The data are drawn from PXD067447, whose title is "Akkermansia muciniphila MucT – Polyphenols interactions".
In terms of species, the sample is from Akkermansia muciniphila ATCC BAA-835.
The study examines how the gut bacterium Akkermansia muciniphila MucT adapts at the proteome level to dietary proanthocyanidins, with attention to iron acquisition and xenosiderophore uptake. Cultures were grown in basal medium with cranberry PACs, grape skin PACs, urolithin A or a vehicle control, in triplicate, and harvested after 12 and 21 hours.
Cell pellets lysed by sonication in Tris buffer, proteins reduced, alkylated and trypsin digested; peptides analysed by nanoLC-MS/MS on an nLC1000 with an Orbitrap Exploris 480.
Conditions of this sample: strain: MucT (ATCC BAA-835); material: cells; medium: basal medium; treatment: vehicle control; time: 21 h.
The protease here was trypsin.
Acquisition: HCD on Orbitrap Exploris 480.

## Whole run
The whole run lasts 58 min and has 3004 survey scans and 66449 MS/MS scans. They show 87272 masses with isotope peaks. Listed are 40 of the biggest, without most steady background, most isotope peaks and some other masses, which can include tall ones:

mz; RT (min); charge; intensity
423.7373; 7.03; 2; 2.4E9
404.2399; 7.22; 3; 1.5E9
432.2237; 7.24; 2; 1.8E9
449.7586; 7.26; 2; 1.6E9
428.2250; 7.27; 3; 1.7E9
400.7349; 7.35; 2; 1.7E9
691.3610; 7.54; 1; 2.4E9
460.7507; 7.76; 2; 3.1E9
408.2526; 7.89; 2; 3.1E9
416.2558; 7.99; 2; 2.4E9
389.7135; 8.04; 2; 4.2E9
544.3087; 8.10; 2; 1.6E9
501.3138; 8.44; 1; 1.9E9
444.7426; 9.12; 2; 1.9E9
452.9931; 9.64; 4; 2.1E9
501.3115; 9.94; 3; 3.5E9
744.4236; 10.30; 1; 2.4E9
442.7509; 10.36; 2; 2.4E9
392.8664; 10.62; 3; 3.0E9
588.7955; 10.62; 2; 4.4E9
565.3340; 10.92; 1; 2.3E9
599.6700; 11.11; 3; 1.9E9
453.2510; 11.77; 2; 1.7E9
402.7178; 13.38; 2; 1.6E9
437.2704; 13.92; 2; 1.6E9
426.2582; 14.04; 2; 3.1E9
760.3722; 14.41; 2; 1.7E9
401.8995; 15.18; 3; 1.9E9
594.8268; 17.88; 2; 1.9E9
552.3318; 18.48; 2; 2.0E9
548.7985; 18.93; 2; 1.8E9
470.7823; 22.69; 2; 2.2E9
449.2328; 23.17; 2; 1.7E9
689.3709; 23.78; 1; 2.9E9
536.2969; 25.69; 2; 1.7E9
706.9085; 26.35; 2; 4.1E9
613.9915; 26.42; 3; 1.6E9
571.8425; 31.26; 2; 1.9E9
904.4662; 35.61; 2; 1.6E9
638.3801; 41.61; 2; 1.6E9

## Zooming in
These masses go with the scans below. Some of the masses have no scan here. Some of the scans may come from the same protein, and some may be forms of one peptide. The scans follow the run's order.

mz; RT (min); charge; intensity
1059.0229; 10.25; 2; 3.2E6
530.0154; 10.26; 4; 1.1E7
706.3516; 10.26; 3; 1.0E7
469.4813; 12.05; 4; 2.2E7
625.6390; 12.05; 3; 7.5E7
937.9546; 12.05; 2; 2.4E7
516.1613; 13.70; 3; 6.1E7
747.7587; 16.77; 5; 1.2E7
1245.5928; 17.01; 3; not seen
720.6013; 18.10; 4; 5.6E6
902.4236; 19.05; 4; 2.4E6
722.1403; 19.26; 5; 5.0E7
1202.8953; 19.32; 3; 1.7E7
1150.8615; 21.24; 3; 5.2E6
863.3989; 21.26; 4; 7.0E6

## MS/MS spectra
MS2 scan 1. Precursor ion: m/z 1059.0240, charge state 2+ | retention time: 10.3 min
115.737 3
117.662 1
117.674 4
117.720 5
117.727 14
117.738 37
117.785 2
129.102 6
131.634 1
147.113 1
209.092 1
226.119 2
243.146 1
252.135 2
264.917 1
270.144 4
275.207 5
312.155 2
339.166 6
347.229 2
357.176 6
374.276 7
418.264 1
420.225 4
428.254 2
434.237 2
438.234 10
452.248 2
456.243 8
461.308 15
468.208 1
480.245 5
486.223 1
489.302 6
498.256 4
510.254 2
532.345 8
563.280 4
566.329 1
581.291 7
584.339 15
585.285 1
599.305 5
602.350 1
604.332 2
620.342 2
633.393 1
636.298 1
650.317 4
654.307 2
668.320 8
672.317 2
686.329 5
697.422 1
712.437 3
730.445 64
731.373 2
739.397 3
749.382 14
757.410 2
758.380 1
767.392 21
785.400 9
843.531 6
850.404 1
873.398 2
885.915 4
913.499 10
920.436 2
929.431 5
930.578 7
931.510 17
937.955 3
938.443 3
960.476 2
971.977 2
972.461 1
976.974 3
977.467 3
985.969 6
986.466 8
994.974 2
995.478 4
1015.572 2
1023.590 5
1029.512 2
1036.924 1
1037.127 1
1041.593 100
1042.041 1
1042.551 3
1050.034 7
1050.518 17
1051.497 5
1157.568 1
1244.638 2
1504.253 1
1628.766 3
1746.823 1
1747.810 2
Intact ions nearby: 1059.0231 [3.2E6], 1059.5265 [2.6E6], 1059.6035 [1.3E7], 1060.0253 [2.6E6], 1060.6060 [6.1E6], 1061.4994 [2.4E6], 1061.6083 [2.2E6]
Best match: NKKGGGSEDRQPMQDAASLK (0.90)
Ion assignments:
  129.102 y1-H2O
  147.113 y1
  226.119 b2-NH3
  243.146 b2
  347.229 y3
  418.264 y4
  428.254 b4
  489.302 y5
  604.332 y6
  758.380 b8
  850.404 b16++
  873.398 b9
  885.915 b17++
  920.436 b18-H2O++
  929.431 b18++
  937.955 y18++
  960.476 y9
  976.974 b19-H2O++
  977.467 b19-NH3++
  985.969 b19++
  986.466 b19++ iso1
  1029.512 b10
  1050.034 parent-H2O++
  1050.518 parent-NH3++
  1157.568 b11
  1244.638 y11
  1628.766 b15
  1746.823 y17

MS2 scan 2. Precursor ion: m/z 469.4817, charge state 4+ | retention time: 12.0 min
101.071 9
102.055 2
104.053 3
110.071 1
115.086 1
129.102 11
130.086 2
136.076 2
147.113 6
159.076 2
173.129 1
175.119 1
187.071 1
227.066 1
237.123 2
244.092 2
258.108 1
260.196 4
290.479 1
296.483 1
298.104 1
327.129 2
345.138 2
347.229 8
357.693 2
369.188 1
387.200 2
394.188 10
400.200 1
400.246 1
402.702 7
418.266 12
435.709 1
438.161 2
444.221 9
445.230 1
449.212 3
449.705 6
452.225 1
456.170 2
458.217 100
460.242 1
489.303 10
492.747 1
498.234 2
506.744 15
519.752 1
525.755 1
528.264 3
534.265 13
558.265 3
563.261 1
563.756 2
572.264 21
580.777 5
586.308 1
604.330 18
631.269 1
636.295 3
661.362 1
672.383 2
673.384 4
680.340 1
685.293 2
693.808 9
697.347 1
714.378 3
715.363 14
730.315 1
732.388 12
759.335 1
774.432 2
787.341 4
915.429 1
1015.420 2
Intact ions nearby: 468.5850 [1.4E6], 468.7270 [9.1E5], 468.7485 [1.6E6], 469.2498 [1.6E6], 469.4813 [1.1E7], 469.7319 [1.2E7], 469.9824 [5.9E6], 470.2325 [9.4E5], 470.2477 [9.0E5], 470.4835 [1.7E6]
Relative to scan 1, this peptide measures about 242.14 Da lighter. The peaks in common include that scan's y1, y3, y4, y5 and y6. Moved by the same mass: scan 1's b9 to 631.269 (b7 here), b11 to 915.429 (b9 here).
Best match: KGGGSEDRQPMQDAASLK (0.99)
Ion assignments:
  101.071 immonium Q
  102.055 immonium E
  104.053 immonium M
  129.102 y1-H2O
  130.086 y1-NH3
  147.113 y1
  159.076 internal AS
  187.071 internal DA
  244.092 internal QD
  258.108 internal DAA
  260.196 y2
  345.138 internal DAAS
  347.229 y3
  357.693 y7-H2O++
  369.188 b5-H2O
  387.200 b5
  394.188 b8++
  418.266 y4
  449.212 b9-H2O++
  449.705 b9-NH3++
  458.217 b9++
  489.303 y5
  498.234 b6-H2O
  506.744 b10++
  563.261 b11-H2O++
  563.756 b11-NH3++
  572.264 b11++
  604.330 y6
  631.269 b7
  636.295 b12++
  680.340 y12++
  685.293 b13-NH3++
  693.808 b13++
  714.378 y7-H2O
  715.363 y7-NH3
  732.388 y7
  915.429 b9

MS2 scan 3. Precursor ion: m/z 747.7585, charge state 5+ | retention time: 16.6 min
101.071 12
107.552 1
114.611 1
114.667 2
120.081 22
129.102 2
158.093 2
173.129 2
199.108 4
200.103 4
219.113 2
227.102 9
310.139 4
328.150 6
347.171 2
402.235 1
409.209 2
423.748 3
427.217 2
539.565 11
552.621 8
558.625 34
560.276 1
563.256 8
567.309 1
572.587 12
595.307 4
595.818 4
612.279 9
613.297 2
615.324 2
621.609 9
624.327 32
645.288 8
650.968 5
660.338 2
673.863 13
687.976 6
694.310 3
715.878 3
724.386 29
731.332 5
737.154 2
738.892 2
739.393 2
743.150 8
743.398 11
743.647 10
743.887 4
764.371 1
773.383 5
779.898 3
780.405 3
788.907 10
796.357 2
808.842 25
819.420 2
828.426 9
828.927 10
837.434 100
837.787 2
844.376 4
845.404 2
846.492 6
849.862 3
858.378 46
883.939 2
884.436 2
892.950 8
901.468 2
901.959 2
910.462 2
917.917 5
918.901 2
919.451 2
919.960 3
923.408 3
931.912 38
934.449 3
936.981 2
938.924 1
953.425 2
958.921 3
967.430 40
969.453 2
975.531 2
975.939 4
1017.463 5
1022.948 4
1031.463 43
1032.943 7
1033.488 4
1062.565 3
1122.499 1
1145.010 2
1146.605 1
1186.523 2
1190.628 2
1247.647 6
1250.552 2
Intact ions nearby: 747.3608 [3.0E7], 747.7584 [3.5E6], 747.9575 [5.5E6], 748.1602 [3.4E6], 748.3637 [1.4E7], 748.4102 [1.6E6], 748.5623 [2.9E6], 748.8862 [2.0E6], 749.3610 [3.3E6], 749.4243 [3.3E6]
Best match: NAEQQERHEQHGGDVFAQPETVGGASEGPFNKRK (0.99)
Ion assignments:
  101.071 immonium Q
  120.081 immonium F
  129.102 y1-H2O
  158.093 a2
  199.108 internal PE-CO
  200.103 internal AQ
  219.113 internal FA
  227.102 internal PE
  310.139 internal PET-H2O
  328.150 internal PET
  347.171 internal FAQ
  423.748 y7++
  427.217 internal PETV
  539.565 b14+++
  558.625 y16+++
  567.309 y10++
  572.587 b15+++
  595.818 y11++
  615.324 y12-H2O++
  621.609 b16+++
  624.327 y12++
  645.288 b17+++
  673.863 y13++
  687.976 b18+++
  694.310 b11++
  715.878 y14-NH3++
  724.386 y14++
  779.898 y15-H2O++
  780.405 y15-H2O++ iso1
  788.907 y15++
  808.842 b14++
  828.426 y16-H2O++
  828.927 y16-NH3++
  837.434 y16++
  846.492 y7
  849.862 b15-NH3++
  858.378 b15++
  892.950 y17-NH3++
  901.468 y17++
  931.912 b16++
  934.449 parent++++
  936.981 y18++
  958.921 b17-NH3++
  967.430 b17++
  975.531 y8
  1022.948 b18-NH3++
  1031.463 b18++
  1062.565 y9
  1122.499 b9
  1186.523 b21-NH3++
  1190.628 y11
  1247.647 y12
  1250.552 b10

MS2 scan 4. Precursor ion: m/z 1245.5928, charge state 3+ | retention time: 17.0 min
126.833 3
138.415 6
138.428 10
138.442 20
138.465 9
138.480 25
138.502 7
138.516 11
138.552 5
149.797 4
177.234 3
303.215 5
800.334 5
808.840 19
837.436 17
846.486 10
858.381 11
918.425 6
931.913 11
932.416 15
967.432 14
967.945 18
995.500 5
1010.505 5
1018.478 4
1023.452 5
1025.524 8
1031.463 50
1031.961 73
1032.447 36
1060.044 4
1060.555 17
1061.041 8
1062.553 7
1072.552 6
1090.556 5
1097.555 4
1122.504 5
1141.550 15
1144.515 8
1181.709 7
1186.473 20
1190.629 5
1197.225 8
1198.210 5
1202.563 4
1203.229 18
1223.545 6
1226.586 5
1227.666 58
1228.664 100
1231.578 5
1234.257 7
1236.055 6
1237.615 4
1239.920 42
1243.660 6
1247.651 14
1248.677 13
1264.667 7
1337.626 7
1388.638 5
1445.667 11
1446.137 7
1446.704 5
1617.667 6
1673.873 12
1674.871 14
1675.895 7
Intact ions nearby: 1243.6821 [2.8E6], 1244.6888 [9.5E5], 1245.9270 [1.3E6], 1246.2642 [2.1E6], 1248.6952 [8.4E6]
Same neutral mass as scan 3, at another charge and at about the same time. The peaks in common include that scan's b16++, b17++, b18++, y7, y9, y11, y12 and y16++.
Best match: NAEQQERHEQHGGDVFAQPETVGGASEGPFNKRK (0.90)
Ion assignments:
  303.215 y2
  800.334 b14-NH3++
  808.840 b14++
  837.436 y16++
  846.486 y7
  858.381 b15++
  931.913 b16++
  932.416 b16++ iso1
  967.432 b17++
  1010.505 y19++
  1031.463 b18++
  1031.961 b18++ iso1
  1060.044 y20++
  1062.553 y9
  1122.504 b9
  1144.515 b20++
  1190.629 y11
  1236.055 b22-NH3++
  1239.920 parent-NH3+++
  1247.651 y12
  1673.873 y16
  1674.871 y16 iso1

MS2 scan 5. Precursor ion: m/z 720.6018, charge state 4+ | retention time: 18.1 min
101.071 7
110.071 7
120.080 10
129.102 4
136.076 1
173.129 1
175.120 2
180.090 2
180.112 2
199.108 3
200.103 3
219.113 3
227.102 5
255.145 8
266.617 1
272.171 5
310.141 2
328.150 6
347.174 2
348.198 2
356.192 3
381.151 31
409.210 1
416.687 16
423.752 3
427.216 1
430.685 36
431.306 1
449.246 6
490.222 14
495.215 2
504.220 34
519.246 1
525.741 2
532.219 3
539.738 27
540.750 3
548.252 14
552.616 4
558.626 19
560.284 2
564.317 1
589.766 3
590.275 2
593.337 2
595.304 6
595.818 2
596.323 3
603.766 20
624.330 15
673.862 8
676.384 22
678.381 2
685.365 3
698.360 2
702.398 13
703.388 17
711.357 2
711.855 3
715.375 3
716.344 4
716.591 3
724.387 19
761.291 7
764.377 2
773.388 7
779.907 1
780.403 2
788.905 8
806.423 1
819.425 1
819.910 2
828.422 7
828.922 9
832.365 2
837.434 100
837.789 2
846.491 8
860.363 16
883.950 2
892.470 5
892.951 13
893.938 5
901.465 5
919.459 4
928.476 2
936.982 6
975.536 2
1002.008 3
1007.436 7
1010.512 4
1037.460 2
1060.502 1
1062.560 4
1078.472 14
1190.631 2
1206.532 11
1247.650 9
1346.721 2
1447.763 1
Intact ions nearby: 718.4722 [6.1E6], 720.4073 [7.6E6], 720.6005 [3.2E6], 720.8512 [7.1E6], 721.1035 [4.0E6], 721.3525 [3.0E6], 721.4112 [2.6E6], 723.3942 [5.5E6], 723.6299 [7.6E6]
Compared with scan 3, the neutral mass is about 855.38 Da lighter. Shared peaks include that scan's y12++, y13++, y14++, y15++, y16++, y16+++, y17++ and y18++. Shifted by that mass, divided by the ion's charge: scan 3's b11++ to 266.617 (b4++ here), b14++ to 381.151 (b7++ here), b15++ to 430.685 (b8++ here), b16++ to 504.220 (b9++ here), b17++ to 539.738 (b10++ here).
Best match: HEQHGGDVFAQPETVGGASEGPFNKRK (0.99)
Ion assignments:
  101.071 immonium Q
  110.071 immonium H
  120.080 immonium F
  129.102 y1-H2O
  199.108 internal PE-CO
  200.103 internal AQ
  219.113 internal FA
  227.102 internal PE
  266.617 b4++
  310.141 internal PET-H2O
  328.150 internal PET
  347.174 internal FAQ
  381.151 b7++
  423.752 y7++
  427.216 internal PETV
  430.685 b8++
  431.306 y3
  495.215 b9-H2O++
  504.220 b9++
  532.219 b4
  539.738 b10++
  558.626 y16+++
  595.818 y11++
  603.766 b11++
  624.330 y12++
  673.862 y13++
  715.375 y14-H2O++
  716.344 parent-NH3++++
  716.591 parent-NH3++++ iso1
  724.387 y14++
  761.291 b7
  764.377 y22+++
  779.907 y15-H2O++
  780.403 y15-NH3++
  788.905 y15++
  828.422 y16-H2O++
  828.922 y16-NH3++
  832.365 a8
  837.434 y16++
  846.491 y7
  860.363 b8
  892.470 y17-H2O++
  892.951 y17-NH3++
  901.465 y17++
  928.476 y18-NH3++
  936.982 y18++
  975.536 y8
  1002.008 y19-NH3++
  1007.436 b9
  1010.512 y19++
  1037.460 b21-NH3++
  1062.560 y9
  1078.472 b10
  1190.631 y11
  1206.532 b11
  1247.650 y12
  1346.721 y13
  1447.763 y14

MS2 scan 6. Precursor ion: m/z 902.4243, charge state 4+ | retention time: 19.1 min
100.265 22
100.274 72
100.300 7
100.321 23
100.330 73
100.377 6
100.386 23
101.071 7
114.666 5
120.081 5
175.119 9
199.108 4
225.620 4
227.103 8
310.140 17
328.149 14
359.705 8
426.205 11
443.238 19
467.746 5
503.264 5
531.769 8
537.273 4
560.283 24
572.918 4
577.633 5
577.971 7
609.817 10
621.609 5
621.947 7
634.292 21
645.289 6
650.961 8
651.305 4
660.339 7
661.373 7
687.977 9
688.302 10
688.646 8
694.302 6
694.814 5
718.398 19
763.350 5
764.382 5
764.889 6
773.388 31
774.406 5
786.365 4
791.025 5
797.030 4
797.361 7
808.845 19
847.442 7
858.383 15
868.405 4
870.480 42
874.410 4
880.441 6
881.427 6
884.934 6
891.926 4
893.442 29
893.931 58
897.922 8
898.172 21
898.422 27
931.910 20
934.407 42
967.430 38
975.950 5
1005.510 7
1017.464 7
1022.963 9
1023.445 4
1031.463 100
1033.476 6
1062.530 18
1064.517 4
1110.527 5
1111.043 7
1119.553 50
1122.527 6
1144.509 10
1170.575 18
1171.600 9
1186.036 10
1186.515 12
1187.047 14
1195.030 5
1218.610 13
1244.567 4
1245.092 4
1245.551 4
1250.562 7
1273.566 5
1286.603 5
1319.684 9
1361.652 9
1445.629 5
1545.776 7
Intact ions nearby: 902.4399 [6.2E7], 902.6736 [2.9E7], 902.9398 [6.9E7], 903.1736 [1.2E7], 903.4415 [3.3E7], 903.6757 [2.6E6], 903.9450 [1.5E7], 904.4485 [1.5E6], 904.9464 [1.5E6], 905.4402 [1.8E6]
Compared with scan 3, this peptide measures about 128.09 Da lighter. The peaks in common include that scan's b14++, b15++, b16++, b16+++, b17++, b17+++, b18++ and b18+++. Shifted by that mass, divided by the ion's charge: that scan's y7 to 718.398 (y6 here), y7++ to 359.705 (y6++ here), y8 to 847.442 (y7 here), y10++ to 503.264 (y9++ here), y11 to 1062.530 (y10 here).
Best match: NAEQQERHEQHGGDVFAQPETVGGASEGPFNKR (0.99)
Ion assignments:
  101.071 immonium Q
  120.081 immonium F
  175.119 y1
  199.108 internal PE-CO
  227.103 internal PE
  310.140 internal PET-H2O
  328.149 internal PET
  359.705 y6++
  467.746 y8++
  503.264 y9++
  531.769 y10++
  560.283 y11++
  609.817 y12++
  621.609 b16+++
  621.947 b16+++ iso1
  645.289 b17+++
  660.339 y13++
  661.373 y5
  687.977 b18+++
  694.302 b11++
  718.398 y6
  763.350 b20+++
  764.382 y15-H2O++
  764.889 y15-H2O++ iso1
  773.388 y15++
  797.030 b21+++
  797.361 b21+++ iso1
  808.845 b14++
  847.442 y7
  858.383 b15++
  897.922 parent-H2O++++
  898.172 parent-NH3++++
  898.422 parent-NH3++++ iso1
  931.910 b16++
  967.430 b17++
  1005.510 y9
  1022.963 b18-NH3++
  1031.463 b18++
  1062.530 y10
  1110.527 y22++
  1119.553 y11
  1144.509 b20++
  1170.575 y23-NH3++
  1186.036 b21-H2O++
  1186.515 b21-NH3++
  1195.030 b21++
  1218.610 y12
  1244.567 b22++
  1250.562 b10
  1319.684 y13
  1545.776 y15

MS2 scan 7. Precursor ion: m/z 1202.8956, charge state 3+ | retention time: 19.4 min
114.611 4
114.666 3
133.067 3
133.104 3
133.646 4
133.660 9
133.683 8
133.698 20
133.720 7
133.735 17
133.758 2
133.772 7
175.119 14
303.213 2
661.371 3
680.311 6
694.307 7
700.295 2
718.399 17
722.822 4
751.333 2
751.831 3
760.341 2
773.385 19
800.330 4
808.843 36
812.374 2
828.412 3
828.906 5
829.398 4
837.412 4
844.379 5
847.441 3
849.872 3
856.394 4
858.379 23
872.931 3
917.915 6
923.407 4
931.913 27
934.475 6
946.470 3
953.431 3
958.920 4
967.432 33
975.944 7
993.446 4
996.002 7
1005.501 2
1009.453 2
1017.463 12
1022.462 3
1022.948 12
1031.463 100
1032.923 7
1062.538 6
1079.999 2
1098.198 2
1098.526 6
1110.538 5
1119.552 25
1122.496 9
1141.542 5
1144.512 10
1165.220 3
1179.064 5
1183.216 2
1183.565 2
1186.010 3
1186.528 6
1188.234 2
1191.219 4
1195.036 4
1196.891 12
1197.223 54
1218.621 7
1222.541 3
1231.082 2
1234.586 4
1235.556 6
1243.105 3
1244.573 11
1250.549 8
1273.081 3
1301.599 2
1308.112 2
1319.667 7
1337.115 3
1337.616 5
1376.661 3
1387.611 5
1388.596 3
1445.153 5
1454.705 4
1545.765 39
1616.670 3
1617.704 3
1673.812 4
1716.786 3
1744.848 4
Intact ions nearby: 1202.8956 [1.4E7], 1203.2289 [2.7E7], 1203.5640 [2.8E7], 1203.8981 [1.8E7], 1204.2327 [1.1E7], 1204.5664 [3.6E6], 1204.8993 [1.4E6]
Same neutral mass as scan 6, in a different charge state and at about the same time. The peaks in common include scan 6's y9, y10, y11, y12, y13, y15, y15++ and y22++.
Best match: NAEQQERHEQHGGDVFAQPETVGGASEGPFNKR (0.99)
Ion assignments:
  175.119 y1
  303.213 y2
  661.371 y5
  694.307 b11++
  700.295 b6
  718.399 y6
  722.822 b12++
  751.333 b13++
  751.831 b13++ iso1
  773.385 y15++
  800.330 b14-NH3++
  808.843 b14++
  828.412 y16-H2O++
  828.906 y16-NH3++
  837.412 y16++
  847.441 y7
  849.872 b15-NH3++
  856.394 b7
  858.379 b15++
  872.931 y17++
  923.407 b16-NH3++
  931.913 b16++
  934.475 y8
  946.470 y18++
  958.920 b17-NH3++
  967.432 b17++
  993.446 b8
  996.002 y19++
  1005.501 y9
  1022.462 b18-H2O++
  1022.948 b18-NH3++
  1031.463 b18++
  1062.538 y10
  1079.999 b19++
  1110.538 y22++
  1119.552 y11
  1122.496 b9
  1144.512 b20++
  1179.064 y23++
  1186.010 b21-H2O++
  1186.528 b21-NH3++
  1195.036 b21++
  1196.891 parent-H2O+++
  1197.223 parent-NH3+++
  1218.621 y12
  1234.586 y24-NH3++
  1235.556 b22-H2O++
  1243.105 y24++
  1244.573 b22++
  1250.549 b10
  1273.081 b23++
  1301.599 b24++
  1319.667 y13
  1337.115 b25++
  1337.616 b25++ iso1
  1387.611 b11
  1445.153 b27++
  1545.765 y15
  1616.670 b14
  1673.812 y16
  1716.786 b32++
  1744.848 y17

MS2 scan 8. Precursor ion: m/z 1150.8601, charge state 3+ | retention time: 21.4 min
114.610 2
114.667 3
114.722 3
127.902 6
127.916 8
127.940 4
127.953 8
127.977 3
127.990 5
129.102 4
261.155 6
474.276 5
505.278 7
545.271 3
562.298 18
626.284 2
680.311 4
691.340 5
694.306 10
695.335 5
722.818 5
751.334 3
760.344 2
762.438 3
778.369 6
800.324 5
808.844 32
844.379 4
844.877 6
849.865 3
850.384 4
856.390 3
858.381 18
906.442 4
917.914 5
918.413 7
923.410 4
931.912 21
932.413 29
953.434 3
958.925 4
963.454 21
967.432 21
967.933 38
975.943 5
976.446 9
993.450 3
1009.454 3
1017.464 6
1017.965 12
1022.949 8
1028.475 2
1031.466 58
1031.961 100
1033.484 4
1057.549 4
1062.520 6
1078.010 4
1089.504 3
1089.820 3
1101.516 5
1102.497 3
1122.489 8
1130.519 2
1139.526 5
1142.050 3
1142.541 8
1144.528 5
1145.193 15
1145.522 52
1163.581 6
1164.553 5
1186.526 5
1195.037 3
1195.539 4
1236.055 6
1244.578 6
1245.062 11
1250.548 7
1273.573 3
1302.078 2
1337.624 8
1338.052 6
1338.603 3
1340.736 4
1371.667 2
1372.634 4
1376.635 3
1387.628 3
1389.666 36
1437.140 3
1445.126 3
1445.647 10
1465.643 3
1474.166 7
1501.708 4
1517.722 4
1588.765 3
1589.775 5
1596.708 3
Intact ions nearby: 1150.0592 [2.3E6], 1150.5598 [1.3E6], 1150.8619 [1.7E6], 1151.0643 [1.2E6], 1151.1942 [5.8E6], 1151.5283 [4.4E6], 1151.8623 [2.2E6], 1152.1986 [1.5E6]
Against scan 7, the neutral mass is about 156.11 Da lighter. The peaks in common include scan 7's b14++, b15++, b16++, b17++, b18++, b21++, b22++ and b27++. Shifted by that mass: scan 7's y5 to 505.278 (y4 here), y6 to 562.298 (y5 here), y7 to 691.340 (y6 here), y8 to 778.369 (y7 here), y10 to 906.442 (y9 here).
Best match: NAEQQERHEQHGGDVFAQPETVGGASEGPFNK (0.99)
Ion assignments:
  129.102 y1-H2O
  261.155 y2
  505.278 y4
  545.271 y5-NH3
  562.298 y5
  691.340 y6
  694.306 b11++
  695.335 y14++
  722.818 b12++
  751.334 b13++
  778.369 y7
  800.324 b14-NH3++
  808.844 b14++
  849.865 b15-NH3++
  856.390 b7
  858.381 b15++
  906.442 y9
  923.410 b16-NH3++
  931.912 b16++
  932.413 b16++ iso1
  958.925 b17-NH3++
  963.454 y10
  967.432 b17++
  967.933 b17++ iso1
  993.450 b8
  1022.949 b18-NH3++
  1031.466 b18++
  1031.961 b18++ iso1
  1062.520 y11
  1122.489 b9
  1145.193 parent-NH3+++
  1145.522 parent-NH3+++ iso1
  1163.581 y12
  1186.526 b21-NH3++
  1195.037 b21++
  1195.539 b21++ iso1
  1236.055 b22-NH3++
  1244.578 b22++
  1250.548 b10
  1371.667 y14-H2O
  1372.634 y14-NH3
  1387.628 b11
  1389.666 y14
  1445.126 b27++
  1517.722 y15
  1588.765 y16
  1589.775 y16 iso1

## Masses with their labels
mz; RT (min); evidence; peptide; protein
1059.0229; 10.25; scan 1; NKKGGGSEDRQPMQDAASLK; Uncharacterized protein (B2UR70)
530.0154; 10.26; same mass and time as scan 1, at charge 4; NKKGGGSEDRQPMQDAASLK; Uncharacterized protein (B2UR70)
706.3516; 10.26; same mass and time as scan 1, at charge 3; NKKGGGSEDRQPMQDAASLK; Uncharacterized protein (B2UR70)
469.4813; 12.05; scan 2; KGGGSEDRQPMQDAASLK; Uncharacterized protein (B2UR70)
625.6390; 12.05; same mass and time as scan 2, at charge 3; KGGGSEDRQPMQDAASLK; Uncharacterized protein (B2UR70)
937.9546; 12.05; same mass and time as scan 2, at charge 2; KGGGSEDRQPMQDAASLK; Uncharacterized protein (B2UR70)
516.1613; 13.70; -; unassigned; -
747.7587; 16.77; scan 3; NAEQQERHEQHGGDVFAQPETVGGASEGPFNKRK; Uncharacterized protein (B2UR70)
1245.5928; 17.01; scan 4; NAEQQERHEQHGGDVFAQPETVGGASEGPFNKRK; Uncharacterized protein (B2UR70)
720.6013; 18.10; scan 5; HEQHGGDVFAQPETVGGASEGPFNKRK; Uncharacterized protein (B2UR70)
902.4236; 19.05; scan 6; NAEQQERHEQHGGDVFAQPETVGGASEGPFNKR; Uncharacterized protein (B2UR70)
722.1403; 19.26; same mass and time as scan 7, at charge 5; NAEQQERHEQHGGDVFAQPETVGGASEGPFNKR; Uncharacterized protein (B2UR70)
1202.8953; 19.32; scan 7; NAEQQERHEQHGGDVFAQPETVGGASEGPFNKR; Uncharacterized protein (B2UR70)
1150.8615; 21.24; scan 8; NAEQQERHEQHGGDVFAQPETVGGASEGPFNK; Uncharacterized protein (B2UR70)
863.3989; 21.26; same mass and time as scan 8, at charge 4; NAEQQERHEQHGGDVFAQPETVGGASEGPFNK; Uncharacterized protein (B2UR70)

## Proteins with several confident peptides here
- Scans 1, 2, 3, 4, 5, 6, 7 and 8: 6 peptides of Uncharacterized protein (Amuc_1129, B2UR70). These scans cover residues 133-166 and 171-190 of its 273 residues.